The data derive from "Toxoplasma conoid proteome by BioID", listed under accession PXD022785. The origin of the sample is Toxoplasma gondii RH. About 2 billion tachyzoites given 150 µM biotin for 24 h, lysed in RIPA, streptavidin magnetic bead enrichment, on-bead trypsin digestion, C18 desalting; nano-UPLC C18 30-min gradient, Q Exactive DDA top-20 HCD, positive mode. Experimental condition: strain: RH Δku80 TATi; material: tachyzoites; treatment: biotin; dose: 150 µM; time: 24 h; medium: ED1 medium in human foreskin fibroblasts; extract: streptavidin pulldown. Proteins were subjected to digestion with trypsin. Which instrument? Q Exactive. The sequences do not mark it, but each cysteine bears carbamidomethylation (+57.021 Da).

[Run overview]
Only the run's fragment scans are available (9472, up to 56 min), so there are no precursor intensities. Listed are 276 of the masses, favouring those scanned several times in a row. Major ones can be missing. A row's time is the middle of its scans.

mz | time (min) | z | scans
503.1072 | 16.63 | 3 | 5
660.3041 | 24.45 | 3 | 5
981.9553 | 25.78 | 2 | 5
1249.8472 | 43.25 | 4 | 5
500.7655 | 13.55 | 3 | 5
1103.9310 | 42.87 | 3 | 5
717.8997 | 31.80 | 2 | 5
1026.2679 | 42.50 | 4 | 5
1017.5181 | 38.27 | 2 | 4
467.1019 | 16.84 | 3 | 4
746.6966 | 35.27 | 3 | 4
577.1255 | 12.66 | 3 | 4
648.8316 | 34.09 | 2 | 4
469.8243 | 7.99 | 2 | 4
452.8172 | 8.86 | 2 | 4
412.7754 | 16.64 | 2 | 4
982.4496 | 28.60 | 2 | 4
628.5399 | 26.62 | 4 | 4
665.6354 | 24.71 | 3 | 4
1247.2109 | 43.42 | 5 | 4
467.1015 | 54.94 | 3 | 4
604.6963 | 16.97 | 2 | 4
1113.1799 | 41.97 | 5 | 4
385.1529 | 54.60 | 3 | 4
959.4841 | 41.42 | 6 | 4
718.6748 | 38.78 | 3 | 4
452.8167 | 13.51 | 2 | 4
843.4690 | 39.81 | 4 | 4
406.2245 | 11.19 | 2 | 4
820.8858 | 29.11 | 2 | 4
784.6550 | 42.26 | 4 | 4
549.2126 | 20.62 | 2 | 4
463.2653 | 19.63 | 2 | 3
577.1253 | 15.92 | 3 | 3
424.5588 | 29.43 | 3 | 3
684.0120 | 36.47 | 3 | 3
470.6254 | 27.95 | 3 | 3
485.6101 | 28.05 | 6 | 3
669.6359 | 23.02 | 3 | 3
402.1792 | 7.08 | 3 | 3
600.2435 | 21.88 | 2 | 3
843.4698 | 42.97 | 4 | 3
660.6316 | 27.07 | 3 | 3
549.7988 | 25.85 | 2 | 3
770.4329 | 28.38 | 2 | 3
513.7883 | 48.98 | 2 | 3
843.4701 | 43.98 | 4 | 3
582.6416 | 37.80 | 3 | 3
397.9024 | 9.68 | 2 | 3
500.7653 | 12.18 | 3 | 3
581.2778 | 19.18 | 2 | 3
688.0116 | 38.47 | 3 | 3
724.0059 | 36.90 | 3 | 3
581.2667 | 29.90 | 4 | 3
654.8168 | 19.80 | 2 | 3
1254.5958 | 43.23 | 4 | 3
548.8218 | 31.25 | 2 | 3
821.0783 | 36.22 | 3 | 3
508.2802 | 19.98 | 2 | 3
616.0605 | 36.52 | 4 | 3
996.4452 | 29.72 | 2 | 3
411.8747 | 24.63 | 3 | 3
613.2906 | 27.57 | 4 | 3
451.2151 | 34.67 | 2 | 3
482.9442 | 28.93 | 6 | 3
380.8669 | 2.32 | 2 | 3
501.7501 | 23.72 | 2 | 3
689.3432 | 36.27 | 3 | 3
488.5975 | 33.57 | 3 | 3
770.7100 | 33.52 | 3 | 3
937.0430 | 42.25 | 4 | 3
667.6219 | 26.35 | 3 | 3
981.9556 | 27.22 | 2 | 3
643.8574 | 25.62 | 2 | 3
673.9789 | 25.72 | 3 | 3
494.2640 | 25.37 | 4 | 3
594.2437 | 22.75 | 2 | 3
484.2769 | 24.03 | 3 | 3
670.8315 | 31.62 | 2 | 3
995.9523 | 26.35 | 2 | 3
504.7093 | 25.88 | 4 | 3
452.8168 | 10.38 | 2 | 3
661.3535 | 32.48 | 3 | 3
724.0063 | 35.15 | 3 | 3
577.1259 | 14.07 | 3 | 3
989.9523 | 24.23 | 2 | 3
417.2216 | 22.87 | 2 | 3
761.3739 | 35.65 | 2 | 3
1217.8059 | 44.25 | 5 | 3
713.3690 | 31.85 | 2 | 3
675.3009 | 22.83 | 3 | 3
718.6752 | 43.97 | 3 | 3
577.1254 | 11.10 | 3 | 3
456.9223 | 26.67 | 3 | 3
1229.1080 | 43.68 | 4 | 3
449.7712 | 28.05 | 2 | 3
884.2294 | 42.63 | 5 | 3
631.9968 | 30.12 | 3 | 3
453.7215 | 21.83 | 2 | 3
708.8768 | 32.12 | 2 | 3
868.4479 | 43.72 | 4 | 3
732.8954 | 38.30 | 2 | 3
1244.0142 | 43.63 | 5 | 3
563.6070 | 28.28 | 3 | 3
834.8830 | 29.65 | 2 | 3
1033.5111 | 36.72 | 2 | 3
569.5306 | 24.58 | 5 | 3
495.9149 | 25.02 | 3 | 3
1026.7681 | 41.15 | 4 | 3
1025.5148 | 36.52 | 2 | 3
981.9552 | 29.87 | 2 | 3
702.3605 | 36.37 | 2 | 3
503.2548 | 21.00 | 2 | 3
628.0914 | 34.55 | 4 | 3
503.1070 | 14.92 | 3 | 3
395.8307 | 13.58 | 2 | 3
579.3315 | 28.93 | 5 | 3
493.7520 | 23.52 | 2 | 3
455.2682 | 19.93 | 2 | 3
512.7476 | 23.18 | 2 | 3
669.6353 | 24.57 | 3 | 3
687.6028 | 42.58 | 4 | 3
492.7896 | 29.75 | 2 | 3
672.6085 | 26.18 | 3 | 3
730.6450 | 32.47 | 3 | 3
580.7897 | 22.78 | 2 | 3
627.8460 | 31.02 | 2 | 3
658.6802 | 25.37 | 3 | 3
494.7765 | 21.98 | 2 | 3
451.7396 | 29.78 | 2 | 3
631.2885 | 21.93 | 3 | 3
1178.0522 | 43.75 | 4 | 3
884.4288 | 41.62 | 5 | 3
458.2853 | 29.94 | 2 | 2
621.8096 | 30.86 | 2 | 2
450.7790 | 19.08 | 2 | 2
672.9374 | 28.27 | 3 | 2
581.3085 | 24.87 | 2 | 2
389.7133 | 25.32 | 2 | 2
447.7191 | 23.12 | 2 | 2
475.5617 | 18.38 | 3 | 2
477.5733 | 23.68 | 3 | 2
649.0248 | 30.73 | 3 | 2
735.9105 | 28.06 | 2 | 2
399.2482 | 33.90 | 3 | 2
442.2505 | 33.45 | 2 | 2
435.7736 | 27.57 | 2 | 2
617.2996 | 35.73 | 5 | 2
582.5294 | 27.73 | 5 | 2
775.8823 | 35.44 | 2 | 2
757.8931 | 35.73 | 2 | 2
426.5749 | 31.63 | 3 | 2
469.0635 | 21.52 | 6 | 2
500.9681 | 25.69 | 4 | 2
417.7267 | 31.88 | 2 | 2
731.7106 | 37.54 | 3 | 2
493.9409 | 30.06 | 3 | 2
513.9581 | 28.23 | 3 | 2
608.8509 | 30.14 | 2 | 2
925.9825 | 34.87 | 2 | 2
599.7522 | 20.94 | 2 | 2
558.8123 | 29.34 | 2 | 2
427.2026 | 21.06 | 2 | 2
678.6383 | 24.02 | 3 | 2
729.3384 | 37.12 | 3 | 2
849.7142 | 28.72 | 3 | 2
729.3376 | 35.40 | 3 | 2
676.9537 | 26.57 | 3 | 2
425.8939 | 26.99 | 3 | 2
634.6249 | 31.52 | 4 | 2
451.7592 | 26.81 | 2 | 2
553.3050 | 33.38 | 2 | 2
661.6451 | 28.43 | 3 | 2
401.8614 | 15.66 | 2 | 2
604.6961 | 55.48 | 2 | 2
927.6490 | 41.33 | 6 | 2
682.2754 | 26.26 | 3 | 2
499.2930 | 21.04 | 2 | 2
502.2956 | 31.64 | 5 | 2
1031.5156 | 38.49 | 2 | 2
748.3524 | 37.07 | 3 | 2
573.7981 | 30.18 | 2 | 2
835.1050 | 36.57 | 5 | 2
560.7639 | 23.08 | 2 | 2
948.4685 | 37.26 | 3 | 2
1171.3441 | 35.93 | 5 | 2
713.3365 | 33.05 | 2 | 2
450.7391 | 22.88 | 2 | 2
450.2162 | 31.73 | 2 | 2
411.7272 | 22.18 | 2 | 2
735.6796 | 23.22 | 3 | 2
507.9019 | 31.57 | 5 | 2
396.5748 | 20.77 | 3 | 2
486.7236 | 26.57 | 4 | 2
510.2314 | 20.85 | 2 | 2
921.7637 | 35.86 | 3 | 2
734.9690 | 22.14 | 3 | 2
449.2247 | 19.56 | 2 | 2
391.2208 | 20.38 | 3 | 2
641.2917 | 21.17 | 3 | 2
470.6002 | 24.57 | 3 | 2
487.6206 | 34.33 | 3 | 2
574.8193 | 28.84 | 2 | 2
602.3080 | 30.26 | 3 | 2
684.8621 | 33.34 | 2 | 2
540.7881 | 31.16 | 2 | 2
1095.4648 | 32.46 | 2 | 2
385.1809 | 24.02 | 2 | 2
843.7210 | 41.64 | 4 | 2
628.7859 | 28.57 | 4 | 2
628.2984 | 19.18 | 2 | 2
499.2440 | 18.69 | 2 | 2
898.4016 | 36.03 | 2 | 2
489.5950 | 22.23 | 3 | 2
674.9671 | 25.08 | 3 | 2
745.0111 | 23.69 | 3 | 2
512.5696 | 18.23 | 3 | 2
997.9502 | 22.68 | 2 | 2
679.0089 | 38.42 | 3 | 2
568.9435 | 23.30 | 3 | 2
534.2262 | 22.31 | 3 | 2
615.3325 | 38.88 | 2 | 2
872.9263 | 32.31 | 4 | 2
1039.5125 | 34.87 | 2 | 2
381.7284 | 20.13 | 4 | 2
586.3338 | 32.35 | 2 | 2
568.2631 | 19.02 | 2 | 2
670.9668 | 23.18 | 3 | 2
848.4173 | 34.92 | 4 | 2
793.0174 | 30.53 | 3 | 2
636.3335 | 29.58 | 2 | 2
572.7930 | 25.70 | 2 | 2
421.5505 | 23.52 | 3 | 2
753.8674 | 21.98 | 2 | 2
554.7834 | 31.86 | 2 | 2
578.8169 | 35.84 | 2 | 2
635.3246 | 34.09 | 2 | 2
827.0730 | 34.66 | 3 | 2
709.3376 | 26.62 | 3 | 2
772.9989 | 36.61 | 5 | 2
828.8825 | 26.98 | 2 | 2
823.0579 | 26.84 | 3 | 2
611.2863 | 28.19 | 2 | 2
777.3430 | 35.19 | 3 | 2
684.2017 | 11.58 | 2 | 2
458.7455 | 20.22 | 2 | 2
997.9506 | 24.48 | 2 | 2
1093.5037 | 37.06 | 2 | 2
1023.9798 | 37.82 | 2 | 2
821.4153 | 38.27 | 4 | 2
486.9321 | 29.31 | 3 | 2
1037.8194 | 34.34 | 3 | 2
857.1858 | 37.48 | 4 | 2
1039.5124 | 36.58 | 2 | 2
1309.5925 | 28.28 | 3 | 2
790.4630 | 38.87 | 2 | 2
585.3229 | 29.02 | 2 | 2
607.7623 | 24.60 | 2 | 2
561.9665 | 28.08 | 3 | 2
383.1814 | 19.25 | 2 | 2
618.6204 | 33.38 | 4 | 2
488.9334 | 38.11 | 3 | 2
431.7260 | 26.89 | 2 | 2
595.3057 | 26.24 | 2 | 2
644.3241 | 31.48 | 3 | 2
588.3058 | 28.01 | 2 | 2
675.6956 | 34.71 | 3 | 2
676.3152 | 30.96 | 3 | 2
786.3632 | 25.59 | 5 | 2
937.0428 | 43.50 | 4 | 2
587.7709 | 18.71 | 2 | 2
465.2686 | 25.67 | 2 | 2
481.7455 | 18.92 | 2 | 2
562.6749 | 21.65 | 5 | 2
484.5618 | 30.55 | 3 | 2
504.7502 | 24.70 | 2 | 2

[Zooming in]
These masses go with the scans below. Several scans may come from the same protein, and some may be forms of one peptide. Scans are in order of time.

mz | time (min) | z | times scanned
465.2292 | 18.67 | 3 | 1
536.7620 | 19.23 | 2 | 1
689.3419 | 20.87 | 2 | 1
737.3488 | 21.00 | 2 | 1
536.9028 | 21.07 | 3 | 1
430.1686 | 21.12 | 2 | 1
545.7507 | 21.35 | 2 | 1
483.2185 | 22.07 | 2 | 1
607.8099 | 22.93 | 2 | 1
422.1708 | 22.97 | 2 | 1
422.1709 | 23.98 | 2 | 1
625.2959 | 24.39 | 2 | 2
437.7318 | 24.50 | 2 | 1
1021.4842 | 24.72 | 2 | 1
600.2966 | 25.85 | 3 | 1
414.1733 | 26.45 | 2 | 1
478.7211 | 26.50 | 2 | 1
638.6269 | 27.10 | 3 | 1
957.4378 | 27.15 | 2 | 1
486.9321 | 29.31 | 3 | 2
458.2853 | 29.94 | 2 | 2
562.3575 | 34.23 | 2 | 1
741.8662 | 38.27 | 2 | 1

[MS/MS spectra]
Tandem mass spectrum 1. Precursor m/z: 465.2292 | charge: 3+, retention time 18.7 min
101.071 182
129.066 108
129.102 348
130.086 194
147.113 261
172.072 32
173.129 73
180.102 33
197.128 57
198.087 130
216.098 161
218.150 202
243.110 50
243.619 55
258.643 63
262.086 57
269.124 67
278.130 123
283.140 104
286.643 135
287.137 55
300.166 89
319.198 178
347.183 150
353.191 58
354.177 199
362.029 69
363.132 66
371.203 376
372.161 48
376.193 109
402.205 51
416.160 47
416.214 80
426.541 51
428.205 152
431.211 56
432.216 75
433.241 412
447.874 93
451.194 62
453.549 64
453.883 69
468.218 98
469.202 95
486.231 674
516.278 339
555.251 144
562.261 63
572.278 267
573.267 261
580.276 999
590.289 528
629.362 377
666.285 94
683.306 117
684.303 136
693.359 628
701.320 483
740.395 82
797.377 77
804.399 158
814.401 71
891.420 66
Candidates, best first:
1. KGNADSQLM[Oxidation]NTAK (0.99)
From: ADP/ATP translocase (BN1205_001930, B9PRA8)
Peaks accounted for: immonium Q 101.07; y1-H2O 129.10; y1-NH3 130.09; y1 147.11; int. GN 172.07; int. SQ-H2O 198.09; int. SQ 216.10; y2 218.15; int. GNA 243.11; b5++ 243.62; int. M[Oxidation]N 262.09; b6-H2O++ 278.13; b3-NH3 283.14; b6++ 287.14; b3 300.17; y3 319.20; y6++ 347.18; b4-H2O 353.19; b4-NH3 354.18; int. M[Oxidation]NT 363.13; b4 371.20; y7-H2O++ 402.21; y4-NH3 416.21; y4 433.24; b5-H2O 468.22; b5-NH3 469.20; b5 486.23; y5-CH4SO 516.28; b6-H2O 555.25; y5-H2O 562.26; b6 573.27; y5 580.28; y6-CH4SO 629.36; b7-H2O 683.31; y6 693.36; b7 701.32; b8-NH3 797.38; y7-NH3 804.40; b8 814.40; y8-NH3 891.42

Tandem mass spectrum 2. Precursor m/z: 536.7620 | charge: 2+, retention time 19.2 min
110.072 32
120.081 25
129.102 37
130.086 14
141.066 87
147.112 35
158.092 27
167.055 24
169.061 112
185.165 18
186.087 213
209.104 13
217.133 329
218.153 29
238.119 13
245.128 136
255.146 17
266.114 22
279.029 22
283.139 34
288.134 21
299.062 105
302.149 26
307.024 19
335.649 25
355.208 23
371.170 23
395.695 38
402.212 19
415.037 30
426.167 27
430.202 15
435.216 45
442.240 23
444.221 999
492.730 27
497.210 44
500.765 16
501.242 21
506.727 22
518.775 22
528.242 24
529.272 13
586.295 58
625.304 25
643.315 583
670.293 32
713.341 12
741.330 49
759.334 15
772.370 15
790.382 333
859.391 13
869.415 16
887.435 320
Candidates, best first:
1. ANPFGGSSHAK (0.99)
From: Ribosomal protein RPS23 (BN1205_025830, B9PHL8)
Peaks accounted for: immonium H 110.07; immonium F 120.08; y1-H2O 129.10; y1-NH3 130.09; y1 147.11; a2 158.09; b2-NH3 169.06; b2 186.09; int. HA 209.10; int. PF-CO 217.13; int. PF 245.13; a3 255.15; b3-NH3 266.11; b3 283.14; int. PFG 302.15; y3 355.21; y8++ 395.70; y9-H2O++ 435.22; y4 442.24; y9++ 444.22; y10-NH3++ 492.73; y10++ 501.24; parent-NH3++ 528.24; y5 529.27; y6 586.30; y7-H2O 625.30; y7 643.32; y8-H2O 772.37; y8 790.38; y9 887.44

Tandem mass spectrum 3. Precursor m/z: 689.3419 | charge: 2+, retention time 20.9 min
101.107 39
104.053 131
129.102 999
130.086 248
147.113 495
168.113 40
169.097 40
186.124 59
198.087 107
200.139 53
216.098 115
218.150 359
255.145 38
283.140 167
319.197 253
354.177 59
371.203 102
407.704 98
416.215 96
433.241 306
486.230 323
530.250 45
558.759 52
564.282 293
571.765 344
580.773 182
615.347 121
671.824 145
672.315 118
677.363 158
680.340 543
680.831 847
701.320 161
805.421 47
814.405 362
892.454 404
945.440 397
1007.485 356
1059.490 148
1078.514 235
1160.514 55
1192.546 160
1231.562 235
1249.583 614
Against scan 1, this peptide measures about 16.00 Da lighter. Shared peaks include scan 1's b4, b5, b7, b8, y1, y2, y3 and y4. Shifted by that mass: scan 1's y5 to 564.28, y6 to 677.36.
Candidates, best first:
1. KGNADSQLMNTAK (0.99)
From: ADP/ATP translocase (BN1205_001930, B9PRA8)
Peaks accounted for: a1 101.11; immonium M 104.05; y1-H2O 129.10; y1-NH3 130.09; y1 147.11; b2-H2O 168.11; b2-NH3 169.10; b2 186.12; int. SQ-H2O 198.09; y2-H2O 200.14; int. SQ 216.10; y2 218.15; b3-NH3 283.14; y3 319.20; b4-NH3 354.18; b4 371.20; b8++ 407.70; y4-NH3 416.22; y4 433.24; b5 486.23; b10++ 530.25; y5 564.28; b11-H2O++ 571.77; b11++ 580.77; y6 677.36; parent-H2O++ 680.34; parent-NH3++ 680.83; b7 701.32; y7 805.42; b8 814.41; y8 892.45; b9 945.44; y9 1007.49; b10 1059.49; y10 1078.51; y11 1192.55; b12 1231.56; y12 1249.58

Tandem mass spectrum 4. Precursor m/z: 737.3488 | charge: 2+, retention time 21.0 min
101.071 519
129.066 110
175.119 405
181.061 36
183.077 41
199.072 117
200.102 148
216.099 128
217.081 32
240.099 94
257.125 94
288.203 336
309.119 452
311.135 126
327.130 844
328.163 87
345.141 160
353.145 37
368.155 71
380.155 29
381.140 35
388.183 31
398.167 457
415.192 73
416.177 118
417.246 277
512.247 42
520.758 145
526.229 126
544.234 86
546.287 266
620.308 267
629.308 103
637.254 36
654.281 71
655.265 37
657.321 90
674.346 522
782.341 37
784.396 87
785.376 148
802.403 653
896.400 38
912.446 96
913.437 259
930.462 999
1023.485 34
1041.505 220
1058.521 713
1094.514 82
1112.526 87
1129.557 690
Candidates, best first:
1. ESQAQQQQEEIR (0.99)
From: protein-synthesizing GTPase (BN1205_061320, B9PW44)
Peaks accounted for: immonium Q 101.07; y1 175.12; b2-H2O 199.07; int. QA 200.10; int. SQ 216.10; b2 217.08; int. QQ 257.13; y2 288.20; b3-H2O 327.13; int. QAQ 328.16; b3 345.14; a4 388.18; b4-H2O 398.17; int. SQAQ 415.19; b4 416.18; y3 417.25; y8-H2O++ 520.76; b5-H2O 526.23; b5 544.23; y4 546.29; y10-H2O++ 620.31; y10++ 629.31; b6-H2O 654.28; b6-NH3 655.27; y5-NH3 657.32; y5 674.35; b7-H2O 782.34; y6-H2O 784.40; y6-NH3 785.38; y6 802.40; y7-H2O 912.45; y7-NH3 913.44; y7 930.46; y8 1058.52; y9-NH3 1112.53; y9 1129.56

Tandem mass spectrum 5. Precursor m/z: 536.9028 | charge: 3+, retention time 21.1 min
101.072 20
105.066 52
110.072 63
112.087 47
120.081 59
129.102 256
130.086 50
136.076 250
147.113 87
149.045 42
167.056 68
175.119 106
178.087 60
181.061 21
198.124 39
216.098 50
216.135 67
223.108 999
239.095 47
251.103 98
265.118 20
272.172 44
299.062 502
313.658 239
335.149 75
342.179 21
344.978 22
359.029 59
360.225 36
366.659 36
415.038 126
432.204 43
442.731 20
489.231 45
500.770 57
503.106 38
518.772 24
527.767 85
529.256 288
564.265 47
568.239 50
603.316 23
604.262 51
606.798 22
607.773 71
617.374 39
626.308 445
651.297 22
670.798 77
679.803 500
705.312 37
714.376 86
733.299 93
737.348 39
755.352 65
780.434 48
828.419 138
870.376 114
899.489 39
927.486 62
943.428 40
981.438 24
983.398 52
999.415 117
Candidates, best first:
1. SYGSSKEDEPPCPR (0.99)
From: protein-synthesizing GTPase (BN1205_061320, B9PW44)
Peaks accounted for: immonium R-NH3 112.09; immonium Y 136.08; y1 175.12; int. SK-H2O 198.12; int. SK 216.14; a2 223.11; b2 251.10; y2 272.17; y5++ 313.66; y3 432.20; y4 529.26; y9++ 564.27; y10++ 607.77; y5 626.31; y11++ 651.30; y12-H2O++ 670.80; y12++ 679.80; y6 755.35; y7 870.38; b9 983.40; y8 999.42

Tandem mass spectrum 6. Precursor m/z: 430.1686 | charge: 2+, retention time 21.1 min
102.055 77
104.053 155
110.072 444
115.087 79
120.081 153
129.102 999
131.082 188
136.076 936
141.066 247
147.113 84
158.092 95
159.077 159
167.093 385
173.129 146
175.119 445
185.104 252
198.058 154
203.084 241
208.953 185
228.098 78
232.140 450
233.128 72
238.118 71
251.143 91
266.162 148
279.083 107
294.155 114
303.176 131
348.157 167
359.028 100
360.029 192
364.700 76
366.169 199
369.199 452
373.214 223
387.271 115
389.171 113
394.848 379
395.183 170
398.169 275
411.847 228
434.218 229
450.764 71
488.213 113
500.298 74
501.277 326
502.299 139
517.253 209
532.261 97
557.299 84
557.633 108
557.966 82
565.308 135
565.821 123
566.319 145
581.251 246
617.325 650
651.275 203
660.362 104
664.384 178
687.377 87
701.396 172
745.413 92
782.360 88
Candidates, best first:
1. M[Oxidation]MM[Oxidation]MAGR (0.70)
2. MM[Oxidation]M[Oxidation]MAGR (0.20)
From: ADP/ATP translocase (BN1205_001930, B9PRA8)
Peaks accounted for, assuming the first: immonium M 104.05; y1-NH3 158.09; y1 175.12; y2 232.14; b2 279.08; y3 303.18; parent-CH4SO++ 398.17; y4 434.22; y5-CH4SO 517.25; y5 581.25

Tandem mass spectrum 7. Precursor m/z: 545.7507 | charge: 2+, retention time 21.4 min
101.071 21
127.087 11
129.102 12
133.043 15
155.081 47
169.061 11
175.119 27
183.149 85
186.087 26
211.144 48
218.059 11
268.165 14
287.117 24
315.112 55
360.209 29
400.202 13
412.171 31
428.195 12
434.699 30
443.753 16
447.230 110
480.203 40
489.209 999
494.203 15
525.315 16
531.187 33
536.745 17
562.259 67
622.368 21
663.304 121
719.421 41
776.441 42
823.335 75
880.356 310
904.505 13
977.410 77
Candidates, best first:
1. LPGCTDSGAGR (0.99)
From: Putative transport protein Sec24 (BN1205_027670, B9PS36)
Peaks accounted for: int. PG-CO 127.09; immonium C(cam) 133.04; int. PG 155.08; y1 175.12; a2 183.15; int. GAG 186.09; b2 211.14; int. GC 218.06; b3 268.17; int. PGC 315.11; a4 400.20; y8++ 412.17; b4 428.20; y5 447.23; y10-H2O++ 480.20; y10++ 489.21; int. PGCTD 531.19; parent-H2O++ 536.75; y6 562.26; y7 663.30; y8 823.34; y9 880.36; y10 977.41

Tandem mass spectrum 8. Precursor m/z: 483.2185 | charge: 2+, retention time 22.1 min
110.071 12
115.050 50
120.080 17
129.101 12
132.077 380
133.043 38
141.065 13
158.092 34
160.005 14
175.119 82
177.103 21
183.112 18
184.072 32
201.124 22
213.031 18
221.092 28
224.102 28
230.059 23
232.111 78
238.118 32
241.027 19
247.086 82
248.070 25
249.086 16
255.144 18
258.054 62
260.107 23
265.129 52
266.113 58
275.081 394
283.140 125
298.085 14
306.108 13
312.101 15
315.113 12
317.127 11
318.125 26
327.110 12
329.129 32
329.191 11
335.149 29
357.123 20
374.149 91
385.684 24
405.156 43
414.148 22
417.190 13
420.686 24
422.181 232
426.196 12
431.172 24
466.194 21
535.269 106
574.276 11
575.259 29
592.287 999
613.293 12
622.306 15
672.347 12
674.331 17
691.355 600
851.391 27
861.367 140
Candidates, best first:
1. NCVGISCR (0.99)
From: Endoplasmic reticulum retention receptor (BN1205_078160, A0A0F7V030)
Peaks accounted for: immonium C(cam) 133.04; y1-NH3 158.09; y1 175.12; int. IS-H2O 183.11; int. IS 201.12; int. SC-H2O 230.06; int. CV-CO 232.11; a2 247.09; int. SC 248.07; b2-NH3 258.05; int. CV 260.11; b2 275.08; int. CVG 317.13; y2-NH3 318.13; y2 335.15; b3-NH3 357.12; b3 374.15; y3-NH3 405.16; b4-NH3 414.15; y7-H2O++ 417.19; y3 422.18; y7++ 426.20; b4 431.17; y4 535.27; y5-H2O 574.28; y5-NH3 575.26; y5 592.29; y6-NH3 674.33; y6 691.36; y7 851.39

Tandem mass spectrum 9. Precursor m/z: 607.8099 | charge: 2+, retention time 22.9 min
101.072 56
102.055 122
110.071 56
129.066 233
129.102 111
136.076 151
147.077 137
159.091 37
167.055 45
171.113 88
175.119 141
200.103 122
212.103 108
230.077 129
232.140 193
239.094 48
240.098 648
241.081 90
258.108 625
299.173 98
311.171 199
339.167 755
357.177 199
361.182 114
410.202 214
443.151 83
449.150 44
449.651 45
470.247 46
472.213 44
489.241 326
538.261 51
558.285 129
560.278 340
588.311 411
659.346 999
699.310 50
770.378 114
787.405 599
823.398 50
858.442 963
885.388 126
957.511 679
Candidates, best first:
1. EQVAQAVQEGR (0.99)
From: Pre-rRNA processing protein (TGVEG_225125, V4ZJY9)
Peaks accounted for: immonium Q 101.07; a1 102.06; int. VA 171.11; y1 175.12; int. AQ 200.10; y2 232.14; b2-H2O 240.10; b2-NH3 241.08; b2 258.11; int. QVA 299.17; b3-H2O 339.17; b3 357.18; y3 361.18; b4-H2O 410.20; y4-NH3 472.21; y4 489.24; b5-H2O 538.26; y5 588.31; y6 659.35; y7-NH3 770.38; y7 787.41; y8 858.44; y9 957.51

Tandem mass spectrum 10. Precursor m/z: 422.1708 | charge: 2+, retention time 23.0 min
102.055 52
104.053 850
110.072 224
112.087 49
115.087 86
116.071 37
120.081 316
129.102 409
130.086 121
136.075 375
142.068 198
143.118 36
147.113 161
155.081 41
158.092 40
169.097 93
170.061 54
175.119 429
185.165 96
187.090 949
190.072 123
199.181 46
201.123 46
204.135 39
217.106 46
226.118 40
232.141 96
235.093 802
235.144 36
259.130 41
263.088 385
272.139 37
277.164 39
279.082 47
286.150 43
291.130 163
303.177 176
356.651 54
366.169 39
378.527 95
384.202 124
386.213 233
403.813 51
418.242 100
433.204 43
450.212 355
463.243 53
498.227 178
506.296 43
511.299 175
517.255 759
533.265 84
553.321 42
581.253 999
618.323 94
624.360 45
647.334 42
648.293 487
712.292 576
Candidates, best first:
1. MMMM[Oxidation]AGR (0.98)
From: ADP/ATP translocase (BN1205_001930, B9PRA8)
Peaks accounted for: immonium M 104.05; immonium R-NH3 112.09; y1-NH3 158.09; y1 175.12; y2 232.14; a2 235.09; y5-CH4SO++ 259.13; b2 263.09; int. MM[Oxidation] 279.08; y3-NH3 286.15; y5++ 291.13; y3 303.18; y6++ 356.65; y4-CH4SO 386.21; y4 450.21; y5-CH4SO 517.26; y5 581.25; y6-CH4SO 648.29; y6 712.29

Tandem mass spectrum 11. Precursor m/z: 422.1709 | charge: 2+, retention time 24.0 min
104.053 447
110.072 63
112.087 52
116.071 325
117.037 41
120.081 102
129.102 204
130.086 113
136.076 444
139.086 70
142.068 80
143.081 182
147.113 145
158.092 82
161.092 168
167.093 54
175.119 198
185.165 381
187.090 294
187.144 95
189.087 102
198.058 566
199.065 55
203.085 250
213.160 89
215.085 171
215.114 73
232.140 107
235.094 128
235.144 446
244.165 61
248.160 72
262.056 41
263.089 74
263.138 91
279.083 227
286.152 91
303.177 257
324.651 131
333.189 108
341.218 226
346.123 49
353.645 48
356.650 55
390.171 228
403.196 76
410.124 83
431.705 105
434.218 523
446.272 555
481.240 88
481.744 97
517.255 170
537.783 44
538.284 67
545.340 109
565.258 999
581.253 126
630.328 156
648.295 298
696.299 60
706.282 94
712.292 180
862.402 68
Same precursor as scan 10. A modification may sit on another residue here, which would move the fragments between the two sites. Shared peaks include that scan's y1, y2, y3, y6 and y6++.
Candidates, best first:
1. MM[Oxidation]MMAGR (0.90)
2. M[Oxidation]MMMAGR (0.05)
From: ADP/ATP translocase (BN1205_001930, B9PRA8)
Peaks accounted for, assuming the first: immonium M 104.05; immonium R-NH3 112.09; y1-NH3 158.09; y1 175.12; b2-CH4SO 215.09; y2-NH3 215.11; y2 232.14; b2 279.08; y3-NH3 286.15; y3 303.18; y6-CH4SO++ 324.65; b3-CH4SO 346.12; y6++ 356.65; parent-CH4SO++ 390.17; b3 410.12; y4 434.22; y5 565.26; y6-CH4SO 648.30; y6 712.29

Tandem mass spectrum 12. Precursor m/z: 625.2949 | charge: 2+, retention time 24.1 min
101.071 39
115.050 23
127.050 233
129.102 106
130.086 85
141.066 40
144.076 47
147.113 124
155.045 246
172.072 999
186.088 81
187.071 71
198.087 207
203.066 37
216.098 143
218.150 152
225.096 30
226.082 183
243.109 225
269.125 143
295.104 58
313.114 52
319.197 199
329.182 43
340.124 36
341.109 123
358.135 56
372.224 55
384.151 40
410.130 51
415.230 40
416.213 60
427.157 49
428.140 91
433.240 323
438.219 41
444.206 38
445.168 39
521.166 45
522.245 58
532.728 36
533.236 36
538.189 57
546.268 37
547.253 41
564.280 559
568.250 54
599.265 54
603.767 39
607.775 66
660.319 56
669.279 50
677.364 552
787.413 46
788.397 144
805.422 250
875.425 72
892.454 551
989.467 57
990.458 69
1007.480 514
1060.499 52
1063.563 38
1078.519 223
Compared with scan 3, this peptide measures about 128.09 Da lighter. Recurring here: scan 3's y3, y4, y5, y6, y7, y8, y9 and y10. Shifted by that mass: that scan's b4 to 243.11 (b3 here), b5 to 358.14 (b4 here).
Candidates, best first:
1. GNADSQLMNTAK (0.99)
From: ADP/ATP translocase (BN1205_001930, B9PRA8)
Peaks accounted for: immonium Q 101.07; y1-H2O 129.10; y1-NH3 130.09; a2 144.08; y1 147.11; b2-NH3 155.05; b2 172.07; int. NA 186.09; int. AD 187.07; int. SQ-H2O 198.09; int. DS 203.07; int. SQ 216.10; y2 218.15; b3-H2O 225.10; b3-NH3 226.08; b3 243.11; y3 319.20; int. SQL 329.18; b4-H2O 340.12; b4-NH3 341.11; b4 358.14; y4-H2O 415.23; y4-NH3 416.21; b5-H2O 427.16; b5-NH3 428.14; y4 433.24; y8-NH3++ 438.22; int. DSQL 444.21; b5 445.17; y5-H2O 546.27; y5-NH3 547.25; y5 564.28; b7-NH3 669.28; y6 677.36; y7-H2O 787.41; y7-NH3 788.40; y7 805.42; y8-NH3 875.43; y8 892.45; y9-H2O 989.47; y9-NH3 990.46; y9 1007.48; y10-H2O 1060.50; y10 1078.52

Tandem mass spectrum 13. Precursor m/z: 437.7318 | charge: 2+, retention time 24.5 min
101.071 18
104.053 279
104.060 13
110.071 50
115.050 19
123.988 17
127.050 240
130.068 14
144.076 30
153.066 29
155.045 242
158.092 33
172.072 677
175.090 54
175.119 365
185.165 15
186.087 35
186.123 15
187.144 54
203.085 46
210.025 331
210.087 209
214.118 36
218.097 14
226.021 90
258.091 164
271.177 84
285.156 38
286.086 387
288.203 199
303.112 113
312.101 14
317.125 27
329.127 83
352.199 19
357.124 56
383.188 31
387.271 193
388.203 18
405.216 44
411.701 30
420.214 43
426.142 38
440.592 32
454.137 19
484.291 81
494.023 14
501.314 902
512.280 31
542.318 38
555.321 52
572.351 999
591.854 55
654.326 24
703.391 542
Candidates, best first:
1. GNMANVIR (0.99)
From: ADP/ATP translocase (BN1205_001930, B9PRA8)
Peaks accounted for: immonium M 104.05; a2 144.08; b2-NH3 155.05; y1-NH3 158.09; b2 172.07; int. MA-CO 175.09; y1 175.12; int. AN 186.09; int. NV-CO 186.12; int. MA 203.09; int. NV 214.12; y2-NH3 271.18; int. ANV 285.16; b3-NH3 286.09; y2 288.20; b3 303.11; int. NMA 317.13; y6++ 352.20; b4-NH3 357.12; y3 387.27; y4-NH3 484.29; y4 501.31; y5-NH3 555.32; y5 572.35; y6 703.39

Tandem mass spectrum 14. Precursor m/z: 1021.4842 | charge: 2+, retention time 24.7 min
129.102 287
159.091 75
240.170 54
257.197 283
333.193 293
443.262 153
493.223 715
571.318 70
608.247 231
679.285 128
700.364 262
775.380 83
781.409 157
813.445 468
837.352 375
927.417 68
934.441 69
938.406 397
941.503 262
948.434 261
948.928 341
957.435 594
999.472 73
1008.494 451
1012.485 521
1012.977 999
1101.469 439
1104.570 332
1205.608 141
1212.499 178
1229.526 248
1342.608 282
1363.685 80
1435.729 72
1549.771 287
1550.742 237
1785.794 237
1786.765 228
Candidates, best first:
1. KKGEQEIQYTGTADCWK (0.99)
From: ADP/ATP translocase (BN1205_001930, B9PRA8)
Peaks accounted for: y1-H2O 129.10; immonium W 159.09; b2-NH3 240.17; b2 257.20; y2 333.19; b4 443.26; y3 493.22; b5 571.32; y4 608.25; y5 679.29; b6 700.36; b14++ 775.38; b7 813.45; y7 837.35; y8 938.41; b8 941.50; b16++ 948.43; y16-NH3++ 948.93; y16++ 957.44; parent-H2O++ 1012.49; parent-NH3++ 1012.98; y9 1101.47; b9 1104.57; b10 1205.61; y10-NH3 1212.50; y10 1229.53; y11 1342.61; b12 1363.69; y15 1785.79

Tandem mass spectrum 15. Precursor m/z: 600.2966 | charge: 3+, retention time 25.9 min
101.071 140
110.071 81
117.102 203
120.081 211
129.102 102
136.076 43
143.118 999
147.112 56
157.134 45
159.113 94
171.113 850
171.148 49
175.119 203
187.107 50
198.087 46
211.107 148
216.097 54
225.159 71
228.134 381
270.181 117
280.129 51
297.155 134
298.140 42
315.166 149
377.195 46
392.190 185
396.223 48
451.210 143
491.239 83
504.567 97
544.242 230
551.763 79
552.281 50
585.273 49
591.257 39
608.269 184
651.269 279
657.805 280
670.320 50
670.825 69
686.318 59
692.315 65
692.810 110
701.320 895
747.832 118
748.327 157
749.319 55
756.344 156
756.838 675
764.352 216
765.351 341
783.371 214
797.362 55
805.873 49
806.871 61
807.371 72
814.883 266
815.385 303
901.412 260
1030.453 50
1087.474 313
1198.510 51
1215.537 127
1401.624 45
Candidates, best first:
1. AVVQSVQGEHLCNAMR (0.99)
From: Putative transport protein Sec24 (BN1205_027670, B9PS36)
Peaks accounted for: immonium Q 101.07; immonium H 110.07; a2 143.12; int. SV-CO 159.11; b2 171.11; y1 175.12; int. SV 187.11; int. QS-H2O 198.09; int. QS 216.10; int. VQ 228.13; b3 270.18; int. VQS-H2O 297.16; int. VQS 315.17; y3 377.20; y7++ 451.21; y4 491.24; y9++ 544.24; y10++ 608.27; y5 651.27; y11++ 657.81; y12-H2O++ 692.32; y12-NH3++ 692.81; y12++ 701.32; y13-H2O++ 756.34; y13-NH3++ 756.84; y6 764.35; y13++ 765.35; y14-H2O++ 805.87; y14++ 814.88; y14++ iso1 815.39; y7 901.41; y8 1030.45; y9 1087.47; y10-NH3 1198.51; y10 1215.54; y12 1401.62

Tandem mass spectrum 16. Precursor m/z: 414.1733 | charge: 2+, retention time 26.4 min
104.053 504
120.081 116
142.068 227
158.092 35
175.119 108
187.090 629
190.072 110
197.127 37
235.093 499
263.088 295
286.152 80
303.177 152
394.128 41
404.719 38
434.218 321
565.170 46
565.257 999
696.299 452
Compared with scan 10, the neutral mass is about 16.00 Da lighter. Recurring here: that scan's b2, y1 and y3. Moved by the same mass: that scan's y4 to 434.22, y5 to 565.26, y6 to 696.30.
Candidates, best first:
1. MMMMAGR (0.99)
From: ADP/ATP translocase (BN1205_001930, B9PRA8)
Peaks accounted for: immonium M 104.05; y1-NH3 158.09; y1 175.12; a2 235.09; b2 263.09; y3-NH3 286.15; y3 303.18; b3 394.13; y4 434.22; y5 565.26; y6 696.30

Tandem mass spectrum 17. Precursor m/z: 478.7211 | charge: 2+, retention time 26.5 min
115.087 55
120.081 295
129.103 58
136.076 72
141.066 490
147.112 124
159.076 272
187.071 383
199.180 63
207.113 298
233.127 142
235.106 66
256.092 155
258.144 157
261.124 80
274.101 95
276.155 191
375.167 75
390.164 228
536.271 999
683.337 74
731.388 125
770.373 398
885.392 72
Candidates, best first:
1. ADSFPYEK (0.99)
From: Endoplasmic reticulum retention receptor (BN1205_078160, A0A0F7V030)
Peaks accounted for: immonium F 120.08; y1-H2O 129.10; immonium Y 136.08; y1 147.11; a2 159.08; b2 187.07; int. SF-CO 207.11; int. PY-CO 233.13; int. SF 235.11; b3-H2O 256.09; y2-H2O 258.14; int. PY 261.12; b3 274.10; y2 276.16; int. PYE 390.16; y4 536.27; y5 683.34; y6 770.37; y7 885.39

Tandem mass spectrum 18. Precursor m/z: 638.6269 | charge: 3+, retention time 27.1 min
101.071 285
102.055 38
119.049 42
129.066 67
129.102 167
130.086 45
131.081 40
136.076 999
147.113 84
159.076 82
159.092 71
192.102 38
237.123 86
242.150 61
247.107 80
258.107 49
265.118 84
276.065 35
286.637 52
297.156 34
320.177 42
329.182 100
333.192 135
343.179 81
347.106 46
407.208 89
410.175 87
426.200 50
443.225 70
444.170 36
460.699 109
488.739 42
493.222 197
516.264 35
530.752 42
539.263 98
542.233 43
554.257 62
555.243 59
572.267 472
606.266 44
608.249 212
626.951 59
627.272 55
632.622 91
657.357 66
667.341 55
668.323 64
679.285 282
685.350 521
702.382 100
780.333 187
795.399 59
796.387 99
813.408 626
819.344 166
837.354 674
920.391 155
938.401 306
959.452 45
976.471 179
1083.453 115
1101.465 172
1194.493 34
Compared with scan 14, the neutral mass is about 128.09 Da lighter. Recurring here: that scan's y2, y3, y4, y5, y7, y8 and y9. Shifted by that mass: that scan's b5 to 443.23 (b4 here), b6 to 572.27 (b5 here), b7 to 685.35 (b6 here), b8 to 813.41 (b7 here), b9 to 976.47 (b8 here).
Candidates, best first:
1. KGEQEIQYTGTADCWK (0.99)
From: ADP/ATP translocase (BN1205_001930, B9PRA8)
Peaks accounted for: immonium Q 101.07; immonium E 102.06; y1-H2O 129.10; y1-NH3 130.09; int. TG-CO 131.08; immonium Y 136.08; y1 147.11; int. TG 159.08; immonium W 159.09; int. YT-CO 237.12; int. IQ 242.15; int. YT-H2O 247.11; int. EQ 258.11; int. YT 265.12; int. DC 276.07; b5++ 286.64; b3-H2O 297.16; y2 333.19; b6++ 343.18; b7++ 407.21; y7-H2O++ 410.18; b4-NH3 426.20; b4 443.23; int. GEQE 444.17; y8-H2O++ 460.70; b8++ 488.74; y3 493.22; b9-NH3++ 530.75; b9++ 539.26; y9-H2O++ 542.23; b5-H2O 554.26; b5-NH3 555.24; b5 572.27; y10-H2O++ 606.27; y4 608.25; parent-H2O+++ 632.62; a6 657.36; b6-H2O 667.34; b6-NH3 668.32; y5 679.29; b6 685.35; y6 780.33; b7-H2O 795.40; b7-NH3 796.39; b7 813.41; y7-H2O 819.34; y7 837.35; y8-H2O 920.39; y8 938.40; b8-NH3 959.45; b8 976.47; y9-H2O 1083.45; y9 1101.47

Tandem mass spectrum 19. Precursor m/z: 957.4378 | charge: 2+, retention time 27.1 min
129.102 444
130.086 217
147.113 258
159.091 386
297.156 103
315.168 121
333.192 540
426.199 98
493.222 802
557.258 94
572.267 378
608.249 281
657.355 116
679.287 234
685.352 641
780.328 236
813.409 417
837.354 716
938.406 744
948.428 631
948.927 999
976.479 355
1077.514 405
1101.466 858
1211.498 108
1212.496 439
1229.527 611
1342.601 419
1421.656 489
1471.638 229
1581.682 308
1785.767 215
Same neutral mass as scan 18, in a different charge state and at about the same time. Recurring here: scan 18's y2, y3, y4, y5, y6, y7, y8 and y9.
Candidates, best first:
1. KGEQEIQYTGTADCWK (0.99)
From: ADP/ATP translocase (BN1205_001930, B9PRA8)
Peaks accounted for: y1-H2O 129.10; y1-NH3 130.09; y1 147.11; immonium W 159.09; b3-H2O 297.16; b3 315.17; y2 333.19; b4-NH3 426.20; y3 493.22; b5 572.27; y4 608.25; a6 657.36; y5 679.29; b6 685.35; y6 780.33; b7 813.41; y7 837.35; y8 938.41; parent-H2O++ 948.43; parent-NH3++ 948.93; b8 976.48; b9 1077.51; y9 1101.47; y10-H2O 1211.50; y10-NH3 1212.50; y10 1229.53; y11 1342.60; b13 1421.66; y12 1471.64; b14 1581.68; y15 1785.77

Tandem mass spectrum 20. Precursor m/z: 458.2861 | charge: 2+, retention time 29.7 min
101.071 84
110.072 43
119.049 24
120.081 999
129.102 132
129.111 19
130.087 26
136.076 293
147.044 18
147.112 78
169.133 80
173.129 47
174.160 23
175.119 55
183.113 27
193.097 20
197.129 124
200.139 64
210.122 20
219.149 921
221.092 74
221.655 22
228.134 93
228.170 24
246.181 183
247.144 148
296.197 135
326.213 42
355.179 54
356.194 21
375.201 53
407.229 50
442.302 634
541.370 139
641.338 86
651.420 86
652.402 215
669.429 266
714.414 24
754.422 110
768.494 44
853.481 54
Candidates, best first:
1. FVQVPVVK (0.99)
From: Alveolin domain containing intermediate filament IMC11 (BN1205_091800, A0A0F7UXW9)
Peaks accounted for: immonium Q 101.07; immonium F 120.08; y1-H2O 129.10; y1-NH3 130.09; y1 147.11; int. VP-CO 169.13; int. VP 197.13; int. VQ-CO 200.14; a2 219.15; y4++ 221.66; int. VQ 228.13; y2-H2O 228.17; y2 246.18; b2 247.14; int. VPV 296.20; b3 375.20; y4 442.30; y5 541.37; y6-NH3 652.40; y6 669.43; y7 768.49

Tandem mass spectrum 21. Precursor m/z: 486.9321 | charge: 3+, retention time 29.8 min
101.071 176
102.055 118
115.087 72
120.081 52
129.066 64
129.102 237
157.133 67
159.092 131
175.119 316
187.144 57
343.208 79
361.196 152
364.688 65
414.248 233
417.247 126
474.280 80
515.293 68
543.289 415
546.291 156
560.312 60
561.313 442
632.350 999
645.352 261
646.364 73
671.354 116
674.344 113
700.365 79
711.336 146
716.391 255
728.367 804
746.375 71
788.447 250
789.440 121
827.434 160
Candidates, best first:
1. RVSAEQGVASLWR (0.99)
From: ADP/ATP translocase (BN1205_001930, B9PRA8)
Peaks accounted for: immonium Q 101.07; immonium E 102.06; b2-NH3++ 120.08; immonium W 159.09; y1 175.12; b3 343.21; y2 361.20; b7++ 364.69; b4 414.25; y3 474.28; a5 515.29; b5 543.29; y4 561.31; y5 632.35; b6 671.35; b7-NH3 711.34; b7 728.37; y7 788.45; b8 827.43

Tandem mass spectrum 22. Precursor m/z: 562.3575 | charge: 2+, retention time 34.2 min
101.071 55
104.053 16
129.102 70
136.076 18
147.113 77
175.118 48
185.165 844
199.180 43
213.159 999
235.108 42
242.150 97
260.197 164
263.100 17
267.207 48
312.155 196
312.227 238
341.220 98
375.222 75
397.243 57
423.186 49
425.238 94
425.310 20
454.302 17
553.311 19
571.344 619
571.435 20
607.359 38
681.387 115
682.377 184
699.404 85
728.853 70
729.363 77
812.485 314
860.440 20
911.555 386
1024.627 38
Candidates, best first:
1. VLVLQPVDIK (0.99)
From: Alveolin domain containing intermediate filament IMC11 (BN1205_091800, A0A0F7UXW9)
Peaks accounted for: immonium Q 101.07; y1-H2O 129.10; y1 147.11; a2 185.17; b2 213.16; int. LQ 242.15; y2 260.20; int. PVD 312.16; b3 312.23; int. VLQ 341.22; y3 375.22; int. PVDI 425.24; b4 425.31; int. LVLQ 454.30; y5 571.34; y6-H2O 681.39; y6-NH3 682.38; y6 699.40; y7 812.49; y8 911.56

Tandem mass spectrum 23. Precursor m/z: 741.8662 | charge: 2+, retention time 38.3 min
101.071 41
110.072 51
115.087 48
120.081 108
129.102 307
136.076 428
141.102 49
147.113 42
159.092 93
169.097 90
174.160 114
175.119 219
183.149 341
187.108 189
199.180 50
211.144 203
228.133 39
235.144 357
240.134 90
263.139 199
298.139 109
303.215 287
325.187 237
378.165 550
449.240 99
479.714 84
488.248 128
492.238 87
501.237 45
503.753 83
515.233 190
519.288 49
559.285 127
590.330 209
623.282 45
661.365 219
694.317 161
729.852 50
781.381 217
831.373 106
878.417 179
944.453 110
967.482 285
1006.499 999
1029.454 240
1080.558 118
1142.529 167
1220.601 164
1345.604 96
Candidates, best first:
1. YVDVPMFEEVVR (0.45)
From: Alveolin domain containing intermediate filament IMC11 (BN1205_091800, A0A0F7UXW9), if the peptide is right
Peaks accounted for: immonium F 120.08; immonium Y 136.08; y1 175.12; a2 235.14; b2 263.14; b3 378.17; y8++ 503.75; y8 1006.50; y10 1220.60
Another precursor seems to contribute: LRPCDVCGALLSVFDTDKR (3+, m/z 741.37): y2 303.22; y4 519.29; y6 781.38; y8 967.48; b9 1029.45

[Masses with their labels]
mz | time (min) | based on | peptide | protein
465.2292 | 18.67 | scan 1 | KGNADSQLM[Oxidation]NTAK | ADP/ATP translocase (B9PRA8)
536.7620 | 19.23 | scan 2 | ANPFGGSSHAK | Ribosomal protein RPS23 (B9PHL8)
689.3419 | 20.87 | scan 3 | KGNADSQLMNTAK | ADP/ATP translocase (B9PRA8)
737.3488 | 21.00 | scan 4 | ESQAQQQQEEIR | protein-synthesizing GTPase (B9PW44)
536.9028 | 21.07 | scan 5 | SYGSSKEDEPPCPR | protein-synthesizing GTPase (B9PW44)
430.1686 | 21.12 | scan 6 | M[Oxidation]MM[Oxidation]MAGR (site uncertain) | ADP/ATP translocase (B9PRA8)
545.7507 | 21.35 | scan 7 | LPGCTDSGAGR | Putative transport protein Sec24 (B9PS36)
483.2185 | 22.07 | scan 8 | NCVGISCR | Endoplasmic reticulum retention receptor (A0A0F7V030)
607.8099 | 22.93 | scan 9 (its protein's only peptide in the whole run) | EQVAQAVQEGR | Pre-rRNA processing protein (V4ZJY9) (rests on one peptide)
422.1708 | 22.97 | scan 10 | MMMM[Oxidation]AGR | ADP/ATP translocase (B9PRA8)
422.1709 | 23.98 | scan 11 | MM[Oxidation]MMAGR (site uncertain) | ADP/ATP translocase (B9PRA8)
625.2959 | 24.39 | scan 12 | GNADSQLMNTAK | ADP/ATP translocase (B9PRA8)
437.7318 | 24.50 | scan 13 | GNMANVIR | ADP/ATP translocase (B9PRA8)
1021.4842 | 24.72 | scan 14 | KKGEQEIQYTGTADCWK | ADP/ATP translocase (B9PRA8)
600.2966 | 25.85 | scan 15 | AVVQSVQGEHLCNAMR | Putative transport protein Sec24 (B9PS36)
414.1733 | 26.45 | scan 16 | MMMMAGR | ADP/ATP translocase (B9PRA8)
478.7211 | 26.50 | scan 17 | ADSFPYEK | Endoplasmic reticulum retention receptor (A0A0F7V030)
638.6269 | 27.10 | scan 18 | KGEQEIQYTGTADCWK | ADP/ATP translocase (B9PRA8)
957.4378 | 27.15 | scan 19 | KGEQEIQYTGTADCWK | ADP/ATP translocase (B9PRA8)
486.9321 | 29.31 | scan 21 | RVSAEQGVASLWR | ADP/ATP translocase (B9PRA8)
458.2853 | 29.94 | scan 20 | FVQVPVVK | Alveolin domain containing intermediate filament IMC11 (A0A0F7UXW9)
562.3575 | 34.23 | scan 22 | VLVLQPVDIK | Alveolin domain containing intermediate filament IMC11 (A0A0F7UXW9)
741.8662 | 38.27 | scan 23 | YVDVPMFEEVVR (only a guess) | Alveolin domain containing intermediate filament IMC11 (A0A0F7UXW9), if the peptide is right

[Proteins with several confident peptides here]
- Scans 1, 3, 6, 10, 11, 12, 13, 14, 16, 18, 19 and 21: 7 peptides of ADP/ATP translocase (BN1205_001930, B9PRA8). These scans cover residues 14-26, 78-98 and 255-278 of its 318 residues.
- Scans 4 and 5: 2 peptides of protein-synthesizing GTPase (BN1205_061320, B9PW44). These scans cover residues 98-111 and 191-202 of its 465 residues.
- Scans 7 and 15: 2 peptides of Putative transport protein Sec24 (BN1205_027670, B9PS36). These scans cover residues 340-350 and 937-952 of its 1019 residues.
- Scans 8 and 17: 2 peptides of Endoplasmic reticulum retention receptor (BN1205_078160, A0A0F7V030). These scans cover residues 30-37 and 94-101 of its 223 residues.
- Scans 20 and 22: 2 peptides of Alveolin domain containing intermediate filament IMC11 (BN1205_091800, A0A0F7UXW9). These scans cover residues 53-62 and 65-72 of its 211 residues. Scan 23 may belong here too.